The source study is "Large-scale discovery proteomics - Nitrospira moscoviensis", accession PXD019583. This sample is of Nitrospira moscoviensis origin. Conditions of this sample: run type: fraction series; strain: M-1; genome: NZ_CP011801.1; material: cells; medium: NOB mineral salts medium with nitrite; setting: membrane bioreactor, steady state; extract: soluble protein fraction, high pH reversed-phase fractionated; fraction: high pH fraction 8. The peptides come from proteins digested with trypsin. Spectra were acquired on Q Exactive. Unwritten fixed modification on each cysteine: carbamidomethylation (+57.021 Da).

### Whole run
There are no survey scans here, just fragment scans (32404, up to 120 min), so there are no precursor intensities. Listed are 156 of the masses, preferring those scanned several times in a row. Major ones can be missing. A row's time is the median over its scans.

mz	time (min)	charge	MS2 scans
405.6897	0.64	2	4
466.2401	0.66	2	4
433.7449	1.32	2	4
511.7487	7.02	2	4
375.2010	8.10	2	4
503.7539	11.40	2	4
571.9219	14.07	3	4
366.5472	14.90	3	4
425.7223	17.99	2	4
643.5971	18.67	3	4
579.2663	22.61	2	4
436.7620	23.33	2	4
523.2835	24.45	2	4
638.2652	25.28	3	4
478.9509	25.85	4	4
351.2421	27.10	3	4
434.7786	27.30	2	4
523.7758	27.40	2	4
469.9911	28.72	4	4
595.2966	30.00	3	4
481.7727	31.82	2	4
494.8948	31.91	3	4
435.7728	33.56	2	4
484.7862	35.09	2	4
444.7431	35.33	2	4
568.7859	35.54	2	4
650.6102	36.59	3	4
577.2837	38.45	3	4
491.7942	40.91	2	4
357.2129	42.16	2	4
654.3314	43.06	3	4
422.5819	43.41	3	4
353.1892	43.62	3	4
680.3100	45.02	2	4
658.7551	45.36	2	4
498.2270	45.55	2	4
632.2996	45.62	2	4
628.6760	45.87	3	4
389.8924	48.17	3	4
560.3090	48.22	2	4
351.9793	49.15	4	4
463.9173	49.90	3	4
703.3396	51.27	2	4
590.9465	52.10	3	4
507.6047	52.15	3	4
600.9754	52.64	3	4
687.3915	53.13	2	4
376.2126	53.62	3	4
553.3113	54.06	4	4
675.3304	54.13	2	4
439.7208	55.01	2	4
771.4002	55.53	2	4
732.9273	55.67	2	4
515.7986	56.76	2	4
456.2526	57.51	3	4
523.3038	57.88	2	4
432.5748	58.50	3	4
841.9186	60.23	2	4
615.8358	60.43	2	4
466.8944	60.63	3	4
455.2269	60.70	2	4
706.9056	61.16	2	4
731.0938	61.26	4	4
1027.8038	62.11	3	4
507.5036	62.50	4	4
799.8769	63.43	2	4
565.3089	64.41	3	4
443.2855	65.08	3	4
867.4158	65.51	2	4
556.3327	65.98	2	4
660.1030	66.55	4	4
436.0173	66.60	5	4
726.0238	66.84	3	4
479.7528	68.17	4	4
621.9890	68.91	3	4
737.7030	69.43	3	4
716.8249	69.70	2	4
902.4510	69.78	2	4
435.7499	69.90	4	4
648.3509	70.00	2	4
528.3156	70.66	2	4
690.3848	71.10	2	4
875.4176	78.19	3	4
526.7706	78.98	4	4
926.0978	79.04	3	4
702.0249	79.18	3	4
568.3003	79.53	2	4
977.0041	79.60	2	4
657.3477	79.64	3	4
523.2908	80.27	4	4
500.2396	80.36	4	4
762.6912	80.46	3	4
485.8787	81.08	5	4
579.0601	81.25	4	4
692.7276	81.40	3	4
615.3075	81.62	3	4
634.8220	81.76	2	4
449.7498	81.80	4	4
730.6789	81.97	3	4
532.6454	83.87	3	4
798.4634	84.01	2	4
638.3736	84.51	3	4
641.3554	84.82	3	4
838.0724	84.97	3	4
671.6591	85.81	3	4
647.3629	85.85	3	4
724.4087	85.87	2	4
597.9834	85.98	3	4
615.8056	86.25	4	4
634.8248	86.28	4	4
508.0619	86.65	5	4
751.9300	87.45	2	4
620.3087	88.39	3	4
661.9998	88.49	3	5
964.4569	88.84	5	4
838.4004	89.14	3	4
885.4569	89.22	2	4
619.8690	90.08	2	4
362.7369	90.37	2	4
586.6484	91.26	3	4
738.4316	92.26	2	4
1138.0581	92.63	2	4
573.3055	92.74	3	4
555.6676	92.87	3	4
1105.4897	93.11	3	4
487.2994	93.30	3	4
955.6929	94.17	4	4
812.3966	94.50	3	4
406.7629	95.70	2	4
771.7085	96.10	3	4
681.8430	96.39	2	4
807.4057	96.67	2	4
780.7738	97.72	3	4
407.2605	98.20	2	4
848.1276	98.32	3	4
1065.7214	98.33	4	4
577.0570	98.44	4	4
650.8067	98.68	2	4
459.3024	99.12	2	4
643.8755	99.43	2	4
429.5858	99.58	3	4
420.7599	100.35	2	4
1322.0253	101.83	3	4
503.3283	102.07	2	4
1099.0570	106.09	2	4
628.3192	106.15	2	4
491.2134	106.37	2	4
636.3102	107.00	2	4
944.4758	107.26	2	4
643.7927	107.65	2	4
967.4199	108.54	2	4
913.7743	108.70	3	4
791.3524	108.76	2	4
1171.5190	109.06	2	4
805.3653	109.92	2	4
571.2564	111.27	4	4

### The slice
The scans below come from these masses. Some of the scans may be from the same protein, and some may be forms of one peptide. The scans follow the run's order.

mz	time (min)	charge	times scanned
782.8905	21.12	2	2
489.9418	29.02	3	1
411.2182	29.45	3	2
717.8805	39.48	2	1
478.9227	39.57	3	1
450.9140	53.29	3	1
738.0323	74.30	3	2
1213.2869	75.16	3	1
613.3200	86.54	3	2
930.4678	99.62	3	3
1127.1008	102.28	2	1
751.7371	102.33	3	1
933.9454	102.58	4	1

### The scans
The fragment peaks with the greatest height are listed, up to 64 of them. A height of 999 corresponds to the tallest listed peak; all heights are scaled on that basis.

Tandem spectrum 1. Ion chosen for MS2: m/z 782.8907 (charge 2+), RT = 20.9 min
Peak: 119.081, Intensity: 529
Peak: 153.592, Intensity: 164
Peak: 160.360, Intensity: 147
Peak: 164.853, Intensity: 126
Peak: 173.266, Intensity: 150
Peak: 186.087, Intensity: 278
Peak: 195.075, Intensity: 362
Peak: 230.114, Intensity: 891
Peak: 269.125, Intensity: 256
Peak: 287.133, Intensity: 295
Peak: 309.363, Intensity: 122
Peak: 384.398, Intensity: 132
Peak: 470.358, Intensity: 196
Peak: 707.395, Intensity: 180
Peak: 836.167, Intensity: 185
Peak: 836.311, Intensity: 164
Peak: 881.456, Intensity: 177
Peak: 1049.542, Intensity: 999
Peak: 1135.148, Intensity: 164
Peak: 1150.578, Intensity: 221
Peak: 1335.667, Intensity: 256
Peptide call: TQGQTPASSSSSSLVK
Confidence: highly likely, 90%
Protein: Uncharacterized protein (NITMOv2_1741, A0A0K2GB14)
Marked peaks:
Peak: 119.081, Intensity: 529 (unassigned)
Peak: 153.592, Intensity: 164 (unassigned)
Peak: 160.360, Intensity: 147 (unassigned)
Peak: 164.853, Intensity: 126 (unassigned)
Peak: 173.266, Intensity: 150 (unassigned)
Peak: 186.087, Intensity: 278 (int QG)
Peak: 195.075, Intensity: 362 (unassigned)
Peak: 230.114, Intensity: 891 (b2)
Peak: 269.125, Intensity: 256 (b3-H2O)
Peak: 287.133, Intensity: 295 (b3)
Peak: 309.363, Intensity: 122 (unassigned)
Peak: 384.398, Intensity: 132 (unassigned)
Peak: 470.358, Intensity: 196 (unassigned)
Peak: 707.395, Intensity: 180 (y7)
Peak: 836.167, Intensity: 185 (unassigned)
Peak: 836.311, Intensity: 164 (unassigned)
Peak: 881.456, Intensity: 177 (y9)
Peak: 1049.542, Intensity: 999 (y11)
Peak: 1135.148, Intensity: 164 (unassigned)
Peak: 1150.578, Intensity: 221 (y12)
Peak: 1335.667, Intensity: 256 (y14)

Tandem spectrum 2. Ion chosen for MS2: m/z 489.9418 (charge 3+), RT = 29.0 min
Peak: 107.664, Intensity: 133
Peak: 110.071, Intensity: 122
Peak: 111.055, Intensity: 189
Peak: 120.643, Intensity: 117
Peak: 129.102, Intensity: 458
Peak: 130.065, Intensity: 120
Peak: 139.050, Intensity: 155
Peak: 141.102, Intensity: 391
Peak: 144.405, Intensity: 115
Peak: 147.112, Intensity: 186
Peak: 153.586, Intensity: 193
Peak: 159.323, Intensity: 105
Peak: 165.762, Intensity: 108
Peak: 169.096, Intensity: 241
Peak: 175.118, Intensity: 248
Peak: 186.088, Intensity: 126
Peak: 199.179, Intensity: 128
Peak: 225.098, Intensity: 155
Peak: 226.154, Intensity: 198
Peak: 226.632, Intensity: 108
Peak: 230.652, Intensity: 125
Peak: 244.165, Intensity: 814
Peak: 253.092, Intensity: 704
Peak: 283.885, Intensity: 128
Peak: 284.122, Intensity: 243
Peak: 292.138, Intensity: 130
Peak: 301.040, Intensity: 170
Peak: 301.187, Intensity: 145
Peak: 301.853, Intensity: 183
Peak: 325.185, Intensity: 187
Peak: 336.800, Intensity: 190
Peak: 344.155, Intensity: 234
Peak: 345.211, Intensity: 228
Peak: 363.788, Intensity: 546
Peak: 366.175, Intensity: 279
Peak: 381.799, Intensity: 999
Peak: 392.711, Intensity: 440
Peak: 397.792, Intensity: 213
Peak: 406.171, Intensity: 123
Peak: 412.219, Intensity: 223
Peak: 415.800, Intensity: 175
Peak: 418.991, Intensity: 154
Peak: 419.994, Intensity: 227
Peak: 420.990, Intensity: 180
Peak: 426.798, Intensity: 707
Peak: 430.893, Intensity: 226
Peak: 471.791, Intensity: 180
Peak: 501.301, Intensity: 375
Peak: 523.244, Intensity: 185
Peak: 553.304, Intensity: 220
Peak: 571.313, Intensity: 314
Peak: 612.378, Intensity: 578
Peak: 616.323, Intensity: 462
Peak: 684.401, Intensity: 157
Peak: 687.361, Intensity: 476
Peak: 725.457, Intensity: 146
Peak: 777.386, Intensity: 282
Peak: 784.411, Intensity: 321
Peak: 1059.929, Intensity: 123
Peptide call: KVNAASLPADGVTPK
Confidence: almost certain, 99%
Protein: Uncharacterized protein (NITMOv2_1741, A0A0K2GB14)
Marked peaks:
Peak: 107.664, Intensity: 133 (unassigned)
Peak: 110.071, Intensity: 122 (unassigned)
Peak: 111.055, Intensity: 189 (unassigned)
Peak: 120.643, Intensity: 117 (unassigned)
Peak: 129.102, Intensity: 458 (y1-H2O)
Peak: 130.065, Intensity: 120 (unassigned)
Peak: 139.050, Intensity: 155 (unassigned)
Peak: 141.102, Intensity: 391 (unassigned)
Peak: 144.405, Intensity: 115 (unassigned)
Peak: 147.112, Intensity: 186 (y1)
Peak: 153.586, Intensity: 193 (unassigned)
Peak: 159.323, Intensity: 105 (unassigned)
Peak: 165.762, Intensity: 108 (unassigned)
Peak: 169.096, Intensity: 241 (unassigned)
Peak: 175.118, Intensity: 248 (unassigned)
Peak: 186.088, Intensity: 126 (unassigned)
Peak: 199.179, Intensity: 128 (unassigned)
Peak: 225.098, Intensity: 155 (unassigned)
Peak: 226.154, Intensity: 198 (y2-H2O)
Peak: 226.632, Intensity: 108 (unassigned)
Peak: 230.652, Intensity: 125 (unassigned)
Peak: 244.165, Intensity: 814 (y2)
Peak: 253.092, Intensity: 704 (unassigned)
Peak: 283.885, Intensity: 128 (unassigned)
Peak: 284.122, Intensity: 243 (int PAD)
Peak: 292.138, Intensity: 130 (unassigned)
Peak: 301.040, Intensity: 170 (unassigned)
Peak: 301.187, Intensity: 145 (unassigned)
Peak: 301.853, Intensity: 183 (unassigned)
Peak: 325.185, Intensity: 187 (b3-NH3)
Peak: 336.800, Intensity: 190 (unassigned)
Peak: 344.155, Intensity: 234 (int NAAS)
Peak: 345.211, Intensity: 228 (y3)
Peak: 363.788, Intensity: 546 (unassigned)
Peak: 366.175, Intensity: 279 (unassigned)
Peak: 381.799, Intensity: 999 (unassigned)
Peak: 392.711, Intensity: 440 (y8^2)
Peak: 397.792, Intensity: 213 (unassigned)
Peak: 406.171, Intensity: 123 (unassigned)
Peak: 412.219, Intensity: 223 (unassigned)
Peak: 415.800, Intensity: 175 (unassigned)
Peak: 418.991, Intensity: 154 (unassigned)
Peak: 419.994, Intensity: 227 (unassigned)
Peak: 420.990, Intensity: 180 (unassigned)
Peak: 426.798, Intensity: 707 (unassigned)
Peak: 430.893, Intensity: 226 (unassigned)
Peak: 471.791, Intensity: 180 (unassigned)
Peak: 501.301, Intensity: 375 (y5)
Peak: 523.244, Intensity: 185 (unassigned)
Peak: 553.304, Intensity: 220 (b6-H2O)
Peak: 571.313, Intensity: 314 (b6)
Peak: 612.378, Intensity: 578 (unassigned)
Peak: 616.323, Intensity: 462 (y6)
Peak: 684.401, Intensity: 157 (b7)
Peak: 687.361, Intensity: 476 (y7)
Peak: 725.457, Intensity: 146 (unassigned)
Peak: 777.386, Intensity: 282 (unassigned)
Peak: 784.411, Intensity: 321 (y8)
Peak: 1059.929, Intensity: 123 (unassigned)

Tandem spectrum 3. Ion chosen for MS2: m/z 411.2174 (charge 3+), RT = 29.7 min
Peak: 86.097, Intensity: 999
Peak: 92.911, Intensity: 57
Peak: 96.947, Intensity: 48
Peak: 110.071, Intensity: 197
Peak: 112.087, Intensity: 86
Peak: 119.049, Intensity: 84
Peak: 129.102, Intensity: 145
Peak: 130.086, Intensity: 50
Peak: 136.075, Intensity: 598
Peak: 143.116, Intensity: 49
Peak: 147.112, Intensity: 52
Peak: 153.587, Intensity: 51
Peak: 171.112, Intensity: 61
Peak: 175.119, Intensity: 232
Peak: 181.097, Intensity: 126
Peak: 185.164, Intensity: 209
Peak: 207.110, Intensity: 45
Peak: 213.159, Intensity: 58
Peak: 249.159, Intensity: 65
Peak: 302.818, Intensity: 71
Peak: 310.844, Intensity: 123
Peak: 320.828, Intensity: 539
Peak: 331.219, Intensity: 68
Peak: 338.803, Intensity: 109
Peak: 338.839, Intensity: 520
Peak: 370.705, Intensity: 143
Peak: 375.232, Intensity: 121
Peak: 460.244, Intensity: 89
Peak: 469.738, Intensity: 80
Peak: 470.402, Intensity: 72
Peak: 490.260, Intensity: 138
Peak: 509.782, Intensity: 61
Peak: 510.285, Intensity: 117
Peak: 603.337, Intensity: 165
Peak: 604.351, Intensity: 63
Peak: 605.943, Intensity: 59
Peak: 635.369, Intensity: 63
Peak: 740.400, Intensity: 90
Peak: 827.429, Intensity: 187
Peptide call: IYQSHLDISR
Confidence: almost certain, 99%
Protein: Putative Universal stress protein UspA (Modular protein) (NITMOv2_0498, A0A0K2G7V8)
Marked peaks:
Peak: 86.097, Intensity: 999 (imm. L/I)
Peak: 92.911, Intensity: 57 (unassigned)
Peak: 96.947, Intensity: 48 (unassigned)
Peak: 110.071, Intensity: 197 (imm. H)
Peak: 112.087, Intensity: 86 (imm. R-NH3)
Peak: 119.049, Intensity: 84 (unassigned)
Peak: 129.102, Intensity: 145 (unassigned)
Peak: 130.086, Intensity: 50 (unassigned)
Peak: 136.075, Intensity: 598 (imm. Y)
Peak: 143.116, Intensity: 49 (unassigned)
Peak: 147.112, Intensity: 52 (unassigned)
Peak: 153.587, Intensity: 51 (unassigned)
Peak: 171.112, Intensity: 61 (unassigned)
Peak: 175.119, Intensity: 232 (y1)
Peak: 181.097, Intensity: 126 (unassigned)
Peak: 185.164, Intensity: 209 (unassigned)
Peak: 207.110, Intensity: 45 (unassigned)
Peak: 213.159, Intensity: 58 (unassigned)
Peak: 249.159, Intensity: 65 (a2)
Peak: 302.818, Intensity: 71 (unassigned)
Peak: 310.844, Intensity: 123 (unassigned)
Peak: 320.828, Intensity: 539 (unassigned)
Peak: 331.219, Intensity: 68 (unassigned)
Peak: 338.803, Intensity: 109 (unassigned)
Peak: 338.839, Intensity: 520 (unassigned)
Peak: 370.705, Intensity: 143 (y6^2)
Peak: 375.232, Intensity: 121 (y3)
Peak: 460.244, Intensity: 89 (unassigned)
Peak: 469.738, Intensity: 80 (y8-NH3^2)
Peak: 470.402, Intensity: 72 (unassigned)
Peak: 490.260, Intensity: 138 (y4)
Peak: 509.782, Intensity: 61 (unassigned)
Peak: 510.285, Intensity: 117 (unassigned)
Peak: 603.337, Intensity: 165 (y5)
Peak: 604.351, Intensity: 63 (unassigned)
Peak: 605.943, Intensity: 59 (unassigned)
Peak: 635.369, Intensity: 63 (unassigned)
Peak: 740.400, Intensity: 90 (y6)
Peak: 827.429, Intensity: 187 (y7)

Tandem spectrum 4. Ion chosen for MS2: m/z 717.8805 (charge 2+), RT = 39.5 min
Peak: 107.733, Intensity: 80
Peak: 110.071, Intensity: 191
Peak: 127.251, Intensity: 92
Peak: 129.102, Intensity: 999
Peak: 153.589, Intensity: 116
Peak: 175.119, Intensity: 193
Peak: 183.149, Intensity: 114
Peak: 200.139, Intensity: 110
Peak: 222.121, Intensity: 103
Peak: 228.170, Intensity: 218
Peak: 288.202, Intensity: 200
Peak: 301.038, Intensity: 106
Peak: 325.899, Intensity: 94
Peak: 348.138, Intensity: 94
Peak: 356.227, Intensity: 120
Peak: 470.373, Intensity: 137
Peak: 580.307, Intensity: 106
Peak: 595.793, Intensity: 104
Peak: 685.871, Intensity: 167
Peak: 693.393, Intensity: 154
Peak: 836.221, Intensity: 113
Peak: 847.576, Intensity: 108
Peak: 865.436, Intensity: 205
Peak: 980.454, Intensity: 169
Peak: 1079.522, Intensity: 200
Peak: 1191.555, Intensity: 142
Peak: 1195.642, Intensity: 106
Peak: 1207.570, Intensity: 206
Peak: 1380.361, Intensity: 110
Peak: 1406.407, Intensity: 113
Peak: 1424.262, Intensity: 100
Peptide call: VKQVDGDLYEIR
Confidence: almost certain, 99%
Protein: Uncharacterized protein (NITMOv2_1741, A0A0K2GB14)
Marked peaks:
Peak: 107.733, Intensity: 80 (unassigned)
Peak: 110.071, Intensity: 191 (unassigned)
Peak: 127.251, Intensity: 92 (unassigned)
Peak: 129.102, Intensity: 999 (unassigned)
Peak: 153.589, Intensity: 116 (unassigned)
Peak: 175.119, Intensity: 193 (y1)
Peak: 183.149, Intensity: 114 (unassigned)
Peak: 200.139, Intensity: 110 (unassigned)
Peak: 222.121, Intensity: 103 (unassigned)
Peak: 228.170, Intensity: 218 (b2)
Peak: 288.202, Intensity: 200 (y2)
Peak: 301.038, Intensity: 106 (unassigned)
Peak: 325.899, Intensity: 94 (unassigned)
Peak: 348.138, Intensity: 94 (unassigned)
Peak: 356.227, Intensity: 120 (b3)
Peak: 470.373, Intensity: 137 (unassigned)
Peak: 580.307, Intensity: 106 (y4)
Peak: 595.793, Intensity: 104 (y10-NH3^2)
Peak: 685.871, Intensity: 167 (unassigned)
Peak: 693.393, Intensity: 154 (y5)
Peak: 836.221, Intensity: 113 (unassigned)
Peak: 847.576, Intensity: 108 (unassigned)
Peak: 865.436, Intensity: 205 (y7)
Peak: 980.454, Intensity: 169 (y8)
Peak: 1079.522, Intensity: 200 (y9)
Peak: 1191.555, Intensity: 142 (unassigned)
Peak: 1195.642, Intensity: 106 (unassigned)
Peak: 1207.570, Intensity: 206 (unassigned)
Peak: 1380.361, Intensity: 110 (unassigned)
Peak: 1406.407, Intensity: 113 (unassigned)
Peak: 1424.262, Intensity: 100 (unassigned)

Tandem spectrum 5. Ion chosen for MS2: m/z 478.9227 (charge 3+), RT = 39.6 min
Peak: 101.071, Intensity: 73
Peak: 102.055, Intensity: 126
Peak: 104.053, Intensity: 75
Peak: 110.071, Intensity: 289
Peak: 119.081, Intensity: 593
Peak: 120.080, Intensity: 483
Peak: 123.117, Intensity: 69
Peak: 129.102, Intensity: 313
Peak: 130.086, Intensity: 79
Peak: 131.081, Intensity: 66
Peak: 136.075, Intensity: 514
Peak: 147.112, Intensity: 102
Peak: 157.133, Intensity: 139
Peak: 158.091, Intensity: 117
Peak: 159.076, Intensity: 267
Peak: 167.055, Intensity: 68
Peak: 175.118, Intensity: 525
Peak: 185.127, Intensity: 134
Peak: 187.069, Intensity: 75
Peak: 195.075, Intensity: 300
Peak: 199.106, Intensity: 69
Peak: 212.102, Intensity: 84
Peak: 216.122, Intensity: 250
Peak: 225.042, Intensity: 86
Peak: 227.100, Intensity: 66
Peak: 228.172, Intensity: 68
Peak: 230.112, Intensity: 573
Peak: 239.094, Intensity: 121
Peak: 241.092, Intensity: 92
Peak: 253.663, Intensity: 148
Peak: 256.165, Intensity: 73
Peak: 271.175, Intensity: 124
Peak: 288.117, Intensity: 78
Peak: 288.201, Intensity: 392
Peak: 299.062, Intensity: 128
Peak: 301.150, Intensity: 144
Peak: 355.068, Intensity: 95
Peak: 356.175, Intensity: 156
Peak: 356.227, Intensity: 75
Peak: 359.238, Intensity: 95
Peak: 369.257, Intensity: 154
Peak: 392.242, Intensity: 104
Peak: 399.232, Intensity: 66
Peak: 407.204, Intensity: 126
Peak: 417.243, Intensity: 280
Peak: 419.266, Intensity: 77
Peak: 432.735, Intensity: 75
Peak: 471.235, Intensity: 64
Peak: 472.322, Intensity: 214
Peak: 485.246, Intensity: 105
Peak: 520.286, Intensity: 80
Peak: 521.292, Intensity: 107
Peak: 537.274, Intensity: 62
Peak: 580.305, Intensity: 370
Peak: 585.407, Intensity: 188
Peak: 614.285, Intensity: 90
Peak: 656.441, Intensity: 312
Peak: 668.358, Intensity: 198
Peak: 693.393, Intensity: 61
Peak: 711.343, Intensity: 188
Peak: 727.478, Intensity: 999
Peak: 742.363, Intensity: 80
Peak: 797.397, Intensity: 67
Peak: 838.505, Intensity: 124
The same neutral mass as scan 4, at another charge and at about the same time. Recurring here: that scan's b2, b3, y1, y2, y4 and y5.
Peptide call: VKQVDGDLYEIR
Confidence: almost certain, 99%
Protein: Uncharacterized protein (NITMOv2_1741, A0A0K2GB14)
Marked peaks:
Peak: 101.071, Intensity: 73 (imm. Q)
Peak: 102.055, Intensity: 126 (imm. E)
Peak: 104.053, Intensity: 75 (unassigned)
Peak: 110.071, Intensity: 289 (unassigned)
Peak: 119.081, Intensity: 593 (unassigned)
Peak: 120.080, Intensity: 483 (unassigned)
Peak: 123.117, Intensity: 69 (unassigned)
Peak: 129.102, Intensity: 313 (unassigned)
Peak: 130.086, Intensity: 79 (unassigned)
Peak: 131.081, Intensity: 66 (unassigned)
Peak: 136.075, Intensity: 514 (imm. Y)
Peak: 147.112, Intensity: 102 (unassigned)
Peak: 157.133, Intensity: 139 (unassigned)
Peak: 158.091, Intensity: 117 (y1-NH3)
Peak: 159.076, Intensity: 267 (unassigned)
Peak: 167.055, Intensity: 68 (unassigned)
Peak: 175.118, Intensity: 525 (y1)
Peak: 185.127, Intensity: 134 (unassigned)
Peak: 187.069, Intensity: 75 (unassigned)
Peak: 195.075, Intensity: 300 (unassigned)
Peak: 199.106, Intensity: 69 (unassigned)
Peak: 212.102, Intensity: 84 (unassigned)
Peak: 216.122, Intensity: 250 (unassigned)
Peak: 225.042, Intensity: 86 (unassigned)
Peak: 227.100, Intensity: 66 (unassigned)
Peak: 228.172, Intensity: 68 (b2)
Peak: 230.112, Intensity: 573 (unassigned)
Peak: 239.094, Intensity: 121 (unassigned)
Peak: 241.092, Intensity: 92 (unassigned)
Peak: 253.663, Intensity: 148 (unassigned)
Peak: 256.165, Intensity: 73 (unassigned)
Peak: 271.175, Intensity: 124 (y2-NH3)
Peak: 288.117, Intensity: 78 (unassigned)
Peak: 288.201, Intensity: 392 (y2)
Peak: 299.062, Intensity: 128 (unassigned)
Peak: 301.150, Intensity: 144 (unassigned)
Peak: 355.068, Intensity: 95 (unassigned)
Peak: 356.175, Intensity: 156 (unassigned)
Peak: 356.227, Intensity: 75 (b3)
Peak: 359.238, Intensity: 95 (unassigned)
Peak: 369.257, Intensity: 154 (unassigned)
Peak: 392.242, Intensity: 104 (unassigned)
Peak: 399.232, Intensity: 66 (y3-H2O)
Peak: 407.204, Intensity: 126 (unassigned)
Peak: 417.243, Intensity: 280 (y3)
Peak: 419.266, Intensity: 77 (unassigned)
Peak: 432.735, Intensity: 75 (unassigned)
Peak: 471.235, Intensity: 64 (unassigned)
Peak: 472.322, Intensity: 214 (unassigned)
Peak: 485.246, Intensity: 105 (unassigned)
Peak: 520.286, Intensity: 80 (unassigned)
Peak: 521.292, Intensity: 107 (unassigned)
Peak: 537.274, Intensity: 62 (unassigned)
Peak: 580.305, Intensity: 370 (y4)
Peak: 585.407, Intensity: 188 (unassigned)
Peak: 614.285, Intensity: 90 (unassigned)
Peak: 656.441, Intensity: 312 (unassigned)
Peak: 668.358, Intensity: 198 (unassigned)
Peak: 693.393, Intensity: 61 (y5)
Peak: 711.343, Intensity: 188 (unassigned)
Peak: 727.478, Intensity: 999 (unassigned)
Peak: 742.363, Intensity: 80 (b7)
Peak: 797.397, Intensity: 67 (unassigned)
Peak: 838.505, Intensity: 124 (unassigned)
Likely interfering peptide: TQAAILAIR (2+, m/z 478.80): 230.11 = b2, 301.15 = b3, 359.24 = y3, 472.32 = y4, 585.41 = y5, 656.44 = y6, 727.48 = y7

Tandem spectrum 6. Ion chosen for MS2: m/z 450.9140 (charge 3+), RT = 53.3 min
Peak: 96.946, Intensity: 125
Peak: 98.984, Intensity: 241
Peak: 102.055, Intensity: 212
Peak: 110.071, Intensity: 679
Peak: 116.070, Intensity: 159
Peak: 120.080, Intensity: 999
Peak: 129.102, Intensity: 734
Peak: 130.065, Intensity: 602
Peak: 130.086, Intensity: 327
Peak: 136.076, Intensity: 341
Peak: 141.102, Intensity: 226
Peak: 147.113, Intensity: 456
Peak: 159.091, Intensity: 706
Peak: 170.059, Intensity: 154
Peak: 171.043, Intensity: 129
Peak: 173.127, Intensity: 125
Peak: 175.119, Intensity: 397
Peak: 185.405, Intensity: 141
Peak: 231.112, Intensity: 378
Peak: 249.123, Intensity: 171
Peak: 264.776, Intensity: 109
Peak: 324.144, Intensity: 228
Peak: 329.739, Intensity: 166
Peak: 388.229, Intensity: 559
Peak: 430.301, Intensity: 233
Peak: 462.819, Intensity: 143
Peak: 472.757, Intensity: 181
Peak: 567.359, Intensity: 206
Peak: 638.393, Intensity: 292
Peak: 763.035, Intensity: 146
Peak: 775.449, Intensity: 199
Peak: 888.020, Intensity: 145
Peptide call: EFIWHAHLGLK
Confidence: almost certain, 99%
Protein: Uncharacterized protein (NITMOv2_1741, A0A0K2GB14)
Marked peaks:
Peak: 96.946, Intensity: 125 (unassigned)
Peak: 98.984, Intensity: 241 (unassigned)
Peak: 102.055, Intensity: 212 (a1)
Peak: 110.071, Intensity: 679 (imm. H)
Peak: 116.070, Intensity: 159 (unassigned)
Peak: 120.080, Intensity: 999 (imm. F)
Peak: 129.102, Intensity: 734 (y1-H2O)
Peak: 130.065, Intensity: 602 (unassigned)
Peak: 130.086, Intensity: 327 (y1-NH3)
Peak: 136.076, Intensity: 341 (unassigned)
Peak: 141.102, Intensity: 226 (unassigned)
Peak: 147.113, Intensity: 456 (y1)
Peak: 159.091, Intensity: 706 (imm. W)
Peak: 170.059, Intensity: 154 (unassigned)
Peak: 171.043, Intensity: 129 (unassigned)
Peak: 173.127, Intensity: 125 (unassigned)
Peak: 175.119, Intensity: 397 (unassigned)
Peak: 185.405, Intensity: 141 (unassigned)
Peak: 231.112, Intensity: 378 (unassigned)
Peak: 249.123, Intensity: 171 (a2)
Peak: 264.776, Intensity: 109 (unassigned)
Peak: 324.144, Intensity: 228 (int WH)
Peak: 329.739, Intensity: 166 (unassigned)
Peak: 388.229, Intensity: 559 (y7^2)
Peak: 430.301, Intensity: 233 (y4)
Peak: 462.819, Intensity: 143 (unassigned)
Peak: 472.757, Intensity: 181 (y8-NH3^2)
Peak: 567.359, Intensity: 206 (y5)
Peak: 638.393, Intensity: 292 (y6)
Peak: 763.035, Intensity: 146 (unassigned)
Peak: 775.449, Intensity: 199 (y7)
Peak: 888.020, Intensity: 145 (unassigned)

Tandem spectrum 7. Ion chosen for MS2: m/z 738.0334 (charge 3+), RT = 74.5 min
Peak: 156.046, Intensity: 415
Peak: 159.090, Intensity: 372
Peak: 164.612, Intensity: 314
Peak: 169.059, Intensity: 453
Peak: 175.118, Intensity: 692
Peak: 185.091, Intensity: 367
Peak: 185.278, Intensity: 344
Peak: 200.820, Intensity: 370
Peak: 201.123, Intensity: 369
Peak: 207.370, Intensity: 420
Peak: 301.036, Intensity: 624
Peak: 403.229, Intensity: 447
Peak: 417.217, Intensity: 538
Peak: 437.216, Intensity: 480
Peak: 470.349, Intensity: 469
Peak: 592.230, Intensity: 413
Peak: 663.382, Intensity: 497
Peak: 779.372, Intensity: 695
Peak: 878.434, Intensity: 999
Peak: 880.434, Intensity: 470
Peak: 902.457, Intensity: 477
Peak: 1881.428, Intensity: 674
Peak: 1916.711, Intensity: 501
Peptide call: not identified

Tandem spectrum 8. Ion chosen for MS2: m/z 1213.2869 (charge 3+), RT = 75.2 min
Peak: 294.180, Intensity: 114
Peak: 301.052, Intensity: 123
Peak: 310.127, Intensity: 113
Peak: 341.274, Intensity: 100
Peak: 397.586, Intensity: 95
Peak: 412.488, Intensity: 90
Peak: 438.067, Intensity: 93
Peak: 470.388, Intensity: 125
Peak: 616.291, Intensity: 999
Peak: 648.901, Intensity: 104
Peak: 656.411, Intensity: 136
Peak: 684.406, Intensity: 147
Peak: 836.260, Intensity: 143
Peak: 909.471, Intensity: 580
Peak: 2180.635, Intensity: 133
Peptide call: KVNAASLPADGVTPKEPEPESTPAMPLPPVPGGPTTS at M+1
Confidence: about even, 60%
Protein: Uncharacterized protein (NITMOv2_1741, A0A0K2GB14), if the peptide is right
Marked peaks:
Peak: 294.180, Intensity: 114 (int PPV)
Peak: 301.052, Intensity: 123 (unassigned)
Peak: 310.127, Intensity: 113 (unassigned)
Peak: 341.274, Intensity: 100 (unassigned)
Peak: 397.586, Intensity: 95 (unassigned)
Peak: 412.488, Intensity: 90 (unassigned)
Peak: 438.067, Intensity: 93 (unassigned)
Peak: 470.388, Intensity: 125 (unassigned)
Peak: 616.291, Intensity: 999 (y7)
Peak: 648.901, Intensity: 104 (unassigned)
Peak: 656.411, Intensity: 136 (a7)
Peak: 684.406, Intensity: 147 (b7)
Peak: 836.260, Intensity: 143 (unassigned)
Peak: 909.471, Intensity: 580 (y10)
Peak: 2180.635, Intensity: 133 (unassigned)

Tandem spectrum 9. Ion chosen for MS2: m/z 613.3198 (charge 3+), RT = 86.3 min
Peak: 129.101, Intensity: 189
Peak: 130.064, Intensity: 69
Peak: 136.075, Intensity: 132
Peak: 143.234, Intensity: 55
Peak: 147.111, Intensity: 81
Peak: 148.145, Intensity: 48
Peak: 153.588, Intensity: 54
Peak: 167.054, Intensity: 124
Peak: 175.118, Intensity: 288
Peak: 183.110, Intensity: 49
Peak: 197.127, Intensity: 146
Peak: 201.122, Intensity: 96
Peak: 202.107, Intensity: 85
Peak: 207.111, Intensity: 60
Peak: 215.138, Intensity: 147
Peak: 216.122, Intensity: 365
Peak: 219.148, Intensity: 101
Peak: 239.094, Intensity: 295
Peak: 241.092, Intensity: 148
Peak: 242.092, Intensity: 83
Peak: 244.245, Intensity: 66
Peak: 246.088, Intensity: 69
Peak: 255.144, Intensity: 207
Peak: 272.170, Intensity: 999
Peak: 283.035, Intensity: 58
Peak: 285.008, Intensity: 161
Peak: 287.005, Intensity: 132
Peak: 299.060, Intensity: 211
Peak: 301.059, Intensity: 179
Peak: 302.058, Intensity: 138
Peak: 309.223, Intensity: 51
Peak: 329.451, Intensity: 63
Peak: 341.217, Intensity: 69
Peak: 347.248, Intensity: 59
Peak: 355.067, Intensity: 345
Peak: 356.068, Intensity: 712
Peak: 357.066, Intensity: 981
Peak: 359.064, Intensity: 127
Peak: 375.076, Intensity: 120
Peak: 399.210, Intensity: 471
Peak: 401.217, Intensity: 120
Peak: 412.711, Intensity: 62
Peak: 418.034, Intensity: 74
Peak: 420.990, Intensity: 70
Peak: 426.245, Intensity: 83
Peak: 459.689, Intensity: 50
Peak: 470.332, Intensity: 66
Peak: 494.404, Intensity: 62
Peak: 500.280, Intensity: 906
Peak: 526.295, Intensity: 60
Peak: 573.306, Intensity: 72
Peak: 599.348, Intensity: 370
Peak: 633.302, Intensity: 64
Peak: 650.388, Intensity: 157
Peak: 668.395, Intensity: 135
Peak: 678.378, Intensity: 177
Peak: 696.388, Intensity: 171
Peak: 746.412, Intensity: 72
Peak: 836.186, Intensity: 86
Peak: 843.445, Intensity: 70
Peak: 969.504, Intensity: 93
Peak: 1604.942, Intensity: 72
Peptide call: unknown

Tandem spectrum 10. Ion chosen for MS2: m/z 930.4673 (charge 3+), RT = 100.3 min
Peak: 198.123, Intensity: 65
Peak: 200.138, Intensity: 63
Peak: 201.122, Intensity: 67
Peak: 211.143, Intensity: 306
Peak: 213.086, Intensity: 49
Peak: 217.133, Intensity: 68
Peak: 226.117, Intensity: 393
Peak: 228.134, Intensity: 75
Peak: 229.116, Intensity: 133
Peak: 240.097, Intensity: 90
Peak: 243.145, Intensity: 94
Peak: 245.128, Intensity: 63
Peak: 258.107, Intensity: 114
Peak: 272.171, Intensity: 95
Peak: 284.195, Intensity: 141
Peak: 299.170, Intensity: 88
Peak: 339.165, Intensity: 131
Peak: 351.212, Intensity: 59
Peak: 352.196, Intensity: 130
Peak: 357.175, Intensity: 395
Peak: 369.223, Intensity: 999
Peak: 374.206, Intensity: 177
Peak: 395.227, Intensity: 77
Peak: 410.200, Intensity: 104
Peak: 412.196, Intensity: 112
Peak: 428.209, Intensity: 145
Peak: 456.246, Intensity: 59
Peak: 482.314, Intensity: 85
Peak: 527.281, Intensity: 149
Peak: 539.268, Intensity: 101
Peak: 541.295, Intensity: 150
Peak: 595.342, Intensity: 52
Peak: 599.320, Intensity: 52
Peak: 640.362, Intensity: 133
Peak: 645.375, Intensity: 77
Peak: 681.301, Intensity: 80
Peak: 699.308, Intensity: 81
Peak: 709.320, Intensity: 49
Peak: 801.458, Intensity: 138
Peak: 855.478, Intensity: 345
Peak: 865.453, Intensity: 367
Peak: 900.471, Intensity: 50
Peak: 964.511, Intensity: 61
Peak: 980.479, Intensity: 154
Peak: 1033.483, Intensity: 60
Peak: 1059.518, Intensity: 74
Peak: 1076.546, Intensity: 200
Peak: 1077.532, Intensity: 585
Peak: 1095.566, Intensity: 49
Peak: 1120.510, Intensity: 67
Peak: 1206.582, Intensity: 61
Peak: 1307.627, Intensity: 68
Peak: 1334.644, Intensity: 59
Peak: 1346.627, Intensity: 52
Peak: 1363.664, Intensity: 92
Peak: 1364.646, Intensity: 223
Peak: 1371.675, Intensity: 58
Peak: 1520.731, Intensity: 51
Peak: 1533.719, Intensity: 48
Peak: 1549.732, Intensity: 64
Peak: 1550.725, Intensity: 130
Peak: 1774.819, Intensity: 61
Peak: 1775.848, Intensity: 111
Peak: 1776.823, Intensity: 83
Peptide call: unidentified

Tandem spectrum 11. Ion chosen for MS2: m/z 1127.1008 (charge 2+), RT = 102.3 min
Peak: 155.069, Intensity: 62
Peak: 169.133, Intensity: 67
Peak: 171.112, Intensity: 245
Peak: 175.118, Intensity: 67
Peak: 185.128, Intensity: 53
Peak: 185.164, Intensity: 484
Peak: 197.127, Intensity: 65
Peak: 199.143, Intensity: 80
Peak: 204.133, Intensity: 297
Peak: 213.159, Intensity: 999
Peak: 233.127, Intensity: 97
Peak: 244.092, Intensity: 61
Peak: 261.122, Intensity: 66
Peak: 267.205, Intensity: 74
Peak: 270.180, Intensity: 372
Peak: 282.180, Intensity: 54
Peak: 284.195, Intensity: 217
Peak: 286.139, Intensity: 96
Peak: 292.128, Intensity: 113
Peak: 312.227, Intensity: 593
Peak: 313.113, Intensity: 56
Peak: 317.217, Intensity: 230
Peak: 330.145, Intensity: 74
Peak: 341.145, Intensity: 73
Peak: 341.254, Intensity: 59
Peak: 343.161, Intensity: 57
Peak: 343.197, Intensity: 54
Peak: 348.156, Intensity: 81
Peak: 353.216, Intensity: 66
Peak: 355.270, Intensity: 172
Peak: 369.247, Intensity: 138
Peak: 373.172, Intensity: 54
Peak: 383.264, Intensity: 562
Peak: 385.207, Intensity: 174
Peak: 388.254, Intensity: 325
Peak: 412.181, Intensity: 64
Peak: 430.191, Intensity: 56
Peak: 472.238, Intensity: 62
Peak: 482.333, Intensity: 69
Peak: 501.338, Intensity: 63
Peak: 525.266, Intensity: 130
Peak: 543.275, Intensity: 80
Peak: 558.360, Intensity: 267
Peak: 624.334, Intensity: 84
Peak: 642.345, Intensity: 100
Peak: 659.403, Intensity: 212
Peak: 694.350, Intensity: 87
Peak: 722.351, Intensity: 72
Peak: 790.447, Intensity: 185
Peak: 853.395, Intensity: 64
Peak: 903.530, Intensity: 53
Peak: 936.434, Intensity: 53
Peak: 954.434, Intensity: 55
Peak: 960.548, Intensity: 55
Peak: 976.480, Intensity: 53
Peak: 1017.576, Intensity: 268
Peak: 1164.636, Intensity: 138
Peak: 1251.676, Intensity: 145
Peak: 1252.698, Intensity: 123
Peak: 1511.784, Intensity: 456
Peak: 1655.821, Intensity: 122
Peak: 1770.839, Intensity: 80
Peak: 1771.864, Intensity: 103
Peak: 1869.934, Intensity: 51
Peptide call: IVVAVDGSPYSFGGLMTGLALGK at M+1
Confidence: almost certain, 99%
Protein: Putative Universal stress protein UspA (Modular protein) (NITMOv2_0498, A0A0K2G7V8)
Marked peaks:
Peak: 155.069, Intensity: 62 (unassigned)
Peak: 169.133, Intensity: 67 (unassigned)
Peak: 171.112, Intensity: 245 (int VA)
Peak: 175.118, Intensity: 67 (unassigned)
Peak: 185.128, Intensity: 53 (int LA)
Peak: 185.164, Intensity: 484 (a2)
Peak: 197.127, Intensity: 65 (unassigned)
Peak: 199.143, Intensity: 80 (int VV)
Peak: 204.133, Intensity: 297 (y2)
Peak: 213.159, Intensity: 999 (b2)
Peak: 233.127, Intensity: 97 (int PY-CO)
Peak: 244.092, Intensity: 61 (unassigned)
Peak: 261.122, Intensity: 66 (int PY)
Peak: 267.205, Intensity: 74 (unassigned)
Peak: 270.180, Intensity: 372 (int VVA)
Peak: 282.180, Intensity: 54 (unassigned)
Peak: 284.195, Intensity: 217 (unassigned)
Peak: 286.139, Intensity: 96 (int AVD)
Peak: 292.128, Intensity: 113 (int SFG)
Peak: 312.227, Intensity: 593 (b3)
Peak: 313.113, Intensity: 56 (unassigned)
Peak: 317.217, Intensity: 230 (y3)
Peak: 330.145, Intensity: 74 (int SPY-H2O)
Peak: 341.145, Intensity: 73 (unassigned)
Peak: 341.254, Intensity: 59 (unassigned)
Peak: 343.161, Intensity: 57 (int AVDG)
Peak: 343.197, Intensity: 54 (int TGLA)
Peak: 348.156, Intensity: 81 (int SPY)
Peak: 353.216, Intensity: 66 (unassigned)
Peak: 355.270, Intensity: 172 (a4)
Peak: 369.247, Intensity: 138 (int VVAV)
Peak: 373.172, Intensity: 54 (unassigned)
Peak: 383.264, Intensity: 562 (b4)
Peak: 385.207, Intensity: 174 (int VAVD)
Peak: 388.254, Intensity: 325 (y4)
Peak: 412.181, Intensity: 64 (unassigned)
Peak: 430.191, Intensity: 56 (unassigned)
Peak: 472.238, Intensity: 62 (unassigned)
Peak: 482.333, Intensity: 69 (b5)
Peak: 501.338, Intensity: 63 (y5)
Peak: 525.266, Intensity: 130 (unassigned)
Peak: 543.275, Intensity: 80 (unassigned)
Peak: 558.360, Intensity: 267 (y6)
Peak: 624.334, Intensity: 84 (unassigned)
Peak: 642.345, Intensity: 100 (unassigned)
Peak: 659.403, Intensity: 212 (y7)
Peak: 694.350, Intensity: 87 (unassigned)
Peak: 722.351, Intensity: 72 (unassigned)
Peak: 790.447, Intensity: 185 (y8)
Peak: 853.395, Intensity: 64 (unassigned)
Peak: 903.530, Intensity: 53 (y9)
Peak: 936.434, Intensity: 53 (unassigned)
Peak: 954.434, Intensity: 55 (unassigned)
Peak: 960.548, Intensity: 55 (y10)
Peak: 976.480, Intensity: 53 (unassigned)
Peak: 1017.576, Intensity: 268 (y11)
Peak: 1164.636, Intensity: 138 (y12)
Peak: 1251.676, Intensity: 145 (y13)
Peak: 1252.698, Intensity: 123 (unassigned)
Peak: 1511.784, Intensity: 456 (y15)
Peak: 1655.821, Intensity: 122 (y17)
Peak: 1770.839, Intensity: 80 (unassigned)
Peak: 1771.864, Intensity: 103 (unassigned)
Peak: 1869.934, Intensity: 51 (y19)

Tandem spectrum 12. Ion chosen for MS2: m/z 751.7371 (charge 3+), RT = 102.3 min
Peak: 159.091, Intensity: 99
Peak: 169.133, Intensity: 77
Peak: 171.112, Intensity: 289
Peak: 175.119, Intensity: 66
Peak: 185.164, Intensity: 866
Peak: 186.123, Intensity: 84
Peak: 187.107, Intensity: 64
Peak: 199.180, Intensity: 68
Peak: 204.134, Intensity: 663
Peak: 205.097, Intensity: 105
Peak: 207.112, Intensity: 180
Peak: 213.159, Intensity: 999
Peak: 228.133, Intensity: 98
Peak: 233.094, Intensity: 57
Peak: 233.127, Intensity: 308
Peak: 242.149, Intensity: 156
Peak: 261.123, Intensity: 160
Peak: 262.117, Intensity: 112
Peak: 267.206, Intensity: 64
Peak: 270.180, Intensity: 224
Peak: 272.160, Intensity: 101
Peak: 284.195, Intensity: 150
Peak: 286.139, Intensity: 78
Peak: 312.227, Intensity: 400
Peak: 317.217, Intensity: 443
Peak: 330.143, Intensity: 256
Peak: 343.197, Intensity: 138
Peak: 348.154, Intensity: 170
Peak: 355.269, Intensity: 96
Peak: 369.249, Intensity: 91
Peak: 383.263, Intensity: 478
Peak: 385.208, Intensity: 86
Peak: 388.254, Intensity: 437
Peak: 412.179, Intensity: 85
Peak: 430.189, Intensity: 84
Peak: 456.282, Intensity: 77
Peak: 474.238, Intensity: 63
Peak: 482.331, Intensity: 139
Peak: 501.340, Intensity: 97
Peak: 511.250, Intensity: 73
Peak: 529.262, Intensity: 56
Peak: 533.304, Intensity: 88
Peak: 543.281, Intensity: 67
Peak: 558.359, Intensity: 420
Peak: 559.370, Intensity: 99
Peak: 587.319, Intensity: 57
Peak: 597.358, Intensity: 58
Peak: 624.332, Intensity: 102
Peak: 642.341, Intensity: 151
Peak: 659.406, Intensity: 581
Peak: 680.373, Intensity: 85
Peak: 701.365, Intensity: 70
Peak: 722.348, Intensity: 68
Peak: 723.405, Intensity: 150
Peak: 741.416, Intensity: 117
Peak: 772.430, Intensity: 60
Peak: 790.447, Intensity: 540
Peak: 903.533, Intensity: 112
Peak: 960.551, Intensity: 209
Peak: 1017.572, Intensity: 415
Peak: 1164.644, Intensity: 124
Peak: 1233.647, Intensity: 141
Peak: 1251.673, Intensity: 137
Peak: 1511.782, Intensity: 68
Peptide call: IVVAVDGSPYSFGGLMTGLALGK at M+1
Confidence: almost certain, 99%
Protein: Putative Universal stress protein UspA (Modular protein) (NITMOv2_0498, A0A0K2G7V8)
Marked peaks:
Peak: 159.091, Intensity: 99 (unassigned)
Peak: 169.133, Intensity: 77 (unassigned)
Peak: 171.112, Intensity: 289 (int VA)
Peak: 175.119, Intensity: 66 (unassigned)
Peak: 185.164, Intensity: 866 (a2)
Peak: 186.123, Intensity: 84 (y2-H2O)
Peak: 187.107, Intensity: 64 (y2-NH3)
Peak: 199.180, Intensity: 68 (unassigned)
Peak: 204.134, Intensity: 663 (y2)
Peak: 205.097, Intensity: 105 (int FG)
Peak: 207.112, Intensity: 180 (unassigned)
Peak: 213.159, Intensity: 999 (b2)
Peak: 228.133, Intensity: 98 (int GGL)
Peak: 233.094, Intensity: 57 (int MT)
Peak: 233.127, Intensity: 308 (int PY-CO)
Peak: 242.149, Intensity: 156 (int GLA)
Peak: 261.123, Intensity: 160 (int PY)
Peak: 262.117, Intensity: 112 (int FGG)
Peak: 267.206, Intensity: 64 (unassigned)
Peak: 270.180, Intensity: 224 (int VVA)
Peak: 272.160, Intensity: 101 (int TGL)
Peak: 284.195, Intensity: 150 (unassigned)
Peak: 286.139, Intensity: 78 (int AVD)
Peak: 312.227, Intensity: 400 (b3)
Peak: 317.217, Intensity: 443 (y3)
Peak: 330.143, Intensity: 256 (int SPY-H2O)
Peak: 343.197, Intensity: 138 (int TGLA)
Peak: 348.154, Intensity: 170 (int SPY)
Peak: 355.269, Intensity: 96 (a4)
Peak: 369.249, Intensity: 91 (int VVAV)
Peak: 383.263, Intensity: 478 (b4)
Peak: 385.208, Intensity: 86 (int VAVD)
Peak: 388.254, Intensity: 437 (y4)
Peak: 412.179, Intensity: 85 (unassigned)
Peak: 430.189, Intensity: 84 (unassigned)
Peak: 456.282, Intensity: 77 (unassigned)
Peak: 474.238, Intensity: 63 (unassigned)
Peak: 482.331, Intensity: 139 (b5)
Peak: 501.340, Intensity: 97 (y5)
Peak: 511.250, Intensity: 73 (unassigned)
Peak: 529.262, Intensity: 56 (unassigned)
Peak: 533.304, Intensity: 88 (unassigned)
Peak: 543.281, Intensity: 67 (unassigned)
Peak: 558.359, Intensity: 420 (y6)
Peak: 559.370, Intensity: 99 (unassigned)
Peak: 587.319, Intensity: 57 (unassigned)
Peak: 597.358, Intensity: 58 (b6)
Peak: 624.332, Intensity: 102 (unassigned)
Peak: 642.341, Intensity: 151 (unassigned)
Peak: 659.406, Intensity: 581 (y7)
Peak: 680.373, Intensity: 85 (unassigned)
Peak: 701.365, Intensity: 70 (unassigned)
Peak: 722.348, Intensity: 68 (unassigned)
Peak: 723.405, Intensity: 150 (b8-H2O)
Peak: 741.416, Intensity: 117 (b8)
Peak: 772.430, Intensity: 60 (y8-H2O)
Peak: 790.447, Intensity: 540 (y8)
Peak: 903.533, Intensity: 112 (y9)
Peak: 960.551, Intensity: 209 (y10)
Peak: 1017.572, Intensity: 415 (y11)
Peak: 1164.644, Intensity: 124 (y12)
Peak: 1233.647, Intensity: 141 (unassigned)
Peak: 1251.673, Intensity: 137 (y13)
Peak: 1511.782, Intensity: 68 (y15)

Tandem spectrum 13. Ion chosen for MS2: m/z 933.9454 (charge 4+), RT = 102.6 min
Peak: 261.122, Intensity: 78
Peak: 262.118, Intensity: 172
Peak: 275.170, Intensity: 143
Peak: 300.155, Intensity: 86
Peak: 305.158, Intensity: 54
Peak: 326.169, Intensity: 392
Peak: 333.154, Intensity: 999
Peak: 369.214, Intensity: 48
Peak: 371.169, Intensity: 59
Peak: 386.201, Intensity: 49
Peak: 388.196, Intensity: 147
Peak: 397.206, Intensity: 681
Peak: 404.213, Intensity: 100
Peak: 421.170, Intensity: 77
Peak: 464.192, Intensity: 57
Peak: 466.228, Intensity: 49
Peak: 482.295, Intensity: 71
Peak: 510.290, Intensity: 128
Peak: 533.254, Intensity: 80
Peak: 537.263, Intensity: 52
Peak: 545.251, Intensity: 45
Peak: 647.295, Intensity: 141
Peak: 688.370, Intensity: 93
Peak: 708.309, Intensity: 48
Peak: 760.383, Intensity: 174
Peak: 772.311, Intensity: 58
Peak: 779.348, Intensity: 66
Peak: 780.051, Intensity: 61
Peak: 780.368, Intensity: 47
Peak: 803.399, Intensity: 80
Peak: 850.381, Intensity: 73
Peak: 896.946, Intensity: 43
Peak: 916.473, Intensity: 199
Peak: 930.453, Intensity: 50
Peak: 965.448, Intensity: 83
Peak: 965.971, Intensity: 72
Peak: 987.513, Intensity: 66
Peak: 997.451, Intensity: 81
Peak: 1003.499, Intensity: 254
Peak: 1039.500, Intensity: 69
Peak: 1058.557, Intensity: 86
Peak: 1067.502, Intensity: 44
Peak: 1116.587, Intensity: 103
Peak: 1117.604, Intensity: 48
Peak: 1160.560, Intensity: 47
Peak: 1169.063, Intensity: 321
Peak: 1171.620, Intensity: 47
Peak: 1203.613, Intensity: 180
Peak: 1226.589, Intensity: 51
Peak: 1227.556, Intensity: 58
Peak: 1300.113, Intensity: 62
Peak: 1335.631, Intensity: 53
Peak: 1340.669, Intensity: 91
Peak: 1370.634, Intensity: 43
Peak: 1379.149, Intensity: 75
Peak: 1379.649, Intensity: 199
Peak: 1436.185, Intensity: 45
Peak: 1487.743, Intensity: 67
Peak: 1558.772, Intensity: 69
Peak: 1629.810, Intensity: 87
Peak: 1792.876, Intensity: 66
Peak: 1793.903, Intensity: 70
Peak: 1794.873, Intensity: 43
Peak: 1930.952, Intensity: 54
Peptide call: AFNMPVEAISAFDPYFHYAAFHSISGVLNEEAGK at M+3
Confidence: almost certain, 99%
Protein: Putative Universal stress protein UspA (Modular protein) (NITMOv2_0498, A0A0K2G7V8)
Marked peaks:
Peak: 261.122, Intensity: 78 (int PY)
Peak: 262.118, Intensity: 172 (int FN)
Peak: 275.170, Intensity: 143 (y3)
Peak: 300.155, Intensity: 86 (int VEA)
Peak: 305.158, Intensity: 54 (a3)
Peak: 326.169, Intensity: 392 (int PVE)
Peak: 333.154, Intensity: 999 (b3)
Peak: 369.214, Intensity: 48 (unassigned)
Peak: 371.169, Intensity: 59 (unassigned)
Peak: 386.201, Intensity: 49 (y4-H2O)
Peak: 388.196, Intensity: 147 (unassigned)
Peak: 397.206, Intensity: 681 (int PVEA)
Peak: 404.213, Intensity: 100 (y4)
Peak: 421.170, Intensity: 77 (int SAFD)
Peak: 464.192, Intensity: 57 (b4)
Peak: 466.228, Intensity: 49 (unassigned)
Peak: 482.295, Intensity: 71 (unassigned)
Peak: 510.290, Intensity: 128 (int PVEAI)
Peak: 533.254, Intensity: 80 (y5)
Peak: 537.263, Intensity: 52 (unassigned)
Peak: 545.251, Intensity: 45 (int PYFH)
Peak: 647.295, Intensity: 141 (y6)
Peak: 688.370, Intensity: 93 (unassigned)
Peak: 708.309, Intensity: 48 (int PYFHY)
Peak: 760.383, Intensity: 174 (y7)
Peak: 772.311, Intensity: 58 (unassigned)
Peak: 779.348, Intensity: 66 (int PYFHYA)
Peak: 780.051, Intensity: 61 (unassigned)
Peak: 780.368, Intensity: 47 (unassigned)
Peak: 803.399, Intensity: 80 (unassigned)
Peak: 850.381, Intensity: 73 (unassigned)
Peak: 896.946, Intensity: 43 (y17^2)
Peak: 916.473, Intensity: 199 (y9)
Peak: 930.453, Intensity: 50 (unassigned)
Peak: 965.448, Intensity: 83 (unassigned)
Peak: 965.971, Intensity: 72 (unassigned)
Peak: 987.513, Intensity: 66 (unassigned)
Peak: 997.451, Intensity: 81 (unassigned)
Peak: 1003.499, Intensity: 254 (y10)
Peak: 1039.500, Intensity: 69 (unassigned)
Peak: 1058.557, Intensity: 86 (unassigned)
Peak: 1067.502, Intensity: 44 (unassigned)
Peak: 1116.587, Intensity: 103 (y11)
Peak: 1117.604, Intensity: 48 (unassigned)
Peak: 1160.560, Intensity: 47 (y21-NH3^2)
Peak: 1169.063, Intensity: 321 (y21^2)
Peak: 1171.620, Intensity: 47 (unassigned)
Peak: 1203.613, Intensity: 180 (y12)
Peak: 1226.589, Intensity: 51 (y22^2)
Peak: 1227.556, Intensity: 58 (unassigned)
Peak: 1300.113, Intensity: 62 (y23^2)
Peak: 1335.631, Intensity: 53 (y24^2)
Peak: 1340.669, Intensity: 91 (y13)
Peak: 1370.634, Intensity: 43 (y25-NH3^2)
Peak: 1379.149, Intensity: 75 (y25^2)
Peak: 1379.649, Intensity: 199 (y25^2 isotope)
Peak: 1436.185, Intensity: 45 (unassigned)
Peak: 1487.743, Intensity: 67 (y14)
Peak: 1558.772, Intensity: 69 (y15)
Peak: 1629.810, Intensity: 87 (y16)
Peak: 1792.876, Intensity: 66 (y17)
Peak: 1793.903, Intensity: 70 (unassigned)
Peak: 1794.873, Intensity: 43 (unassigned)
Peak: 1930.952, Intensity: 54 (unassigned)

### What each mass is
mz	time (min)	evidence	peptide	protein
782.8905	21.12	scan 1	TQGQTPASSSSSSLVK	Uncharacterized protein (A0A0K2GB14)
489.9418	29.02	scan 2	KVNAASLPADGVTPK	Uncharacterized protein (A0A0K2GB14)
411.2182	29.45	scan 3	IYQSHLDISR	Putative Universal stress protein UspA (Modular protein) (A0A0K2G7V8)
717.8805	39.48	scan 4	VKQVDGDLYEIR	Uncharacterized protein (A0A0K2GB14)
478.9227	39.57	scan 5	VKQVDGDLYEIR	Uncharacterized protein (A0A0K2GB14)
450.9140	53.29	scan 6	EFIWHAHLGLK	Uncharacterized protein (A0A0K2GB14)
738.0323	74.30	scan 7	no label	-
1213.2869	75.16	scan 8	KVNAASLPADGVTPKEPEPESTPAMPLPPVPGGPTTS at M+1 (uncertain)	Uncharacterized protein (A0A0K2GB14), if the peptide is right
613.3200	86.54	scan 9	no label	-
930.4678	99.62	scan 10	no label	-
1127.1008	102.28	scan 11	IVVAVDGSPYSFGGLMTGLALGK at M+1	Putative Universal stress protein UspA (Modular protein) (A0A0K2G7V8)
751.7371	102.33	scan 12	IVVAVDGSPYSFGGLMTGLALGK at M+1	Putative Universal stress protein UspA (Modular protein) (A0A0K2G7V8)
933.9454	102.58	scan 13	AFNMPVEAISAFDPYFHYAAFHSISGVLNEEAGK at M+3	Putative Universal stress protein UspA (Modular protein) (A0A0K2G7V8)

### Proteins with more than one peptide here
- Scans 1, 2, 4, 5 and 6: 4 peptides of Uncharacterized protein (NITMOv2_1741, A0A0K2GB14). These scans cover residues 21-36, 112-123 and 139-164 of its 186 residues. Scan 8 may belong here too.
- Scans 3, 11, 12 and 13: 3 peptides of Putative Universal stress protein UspA (Modular protein) (NITMOv2_0498, A0A0K2G7V8). These scans cover residues 172-228 and 250-259 of its 701 residues.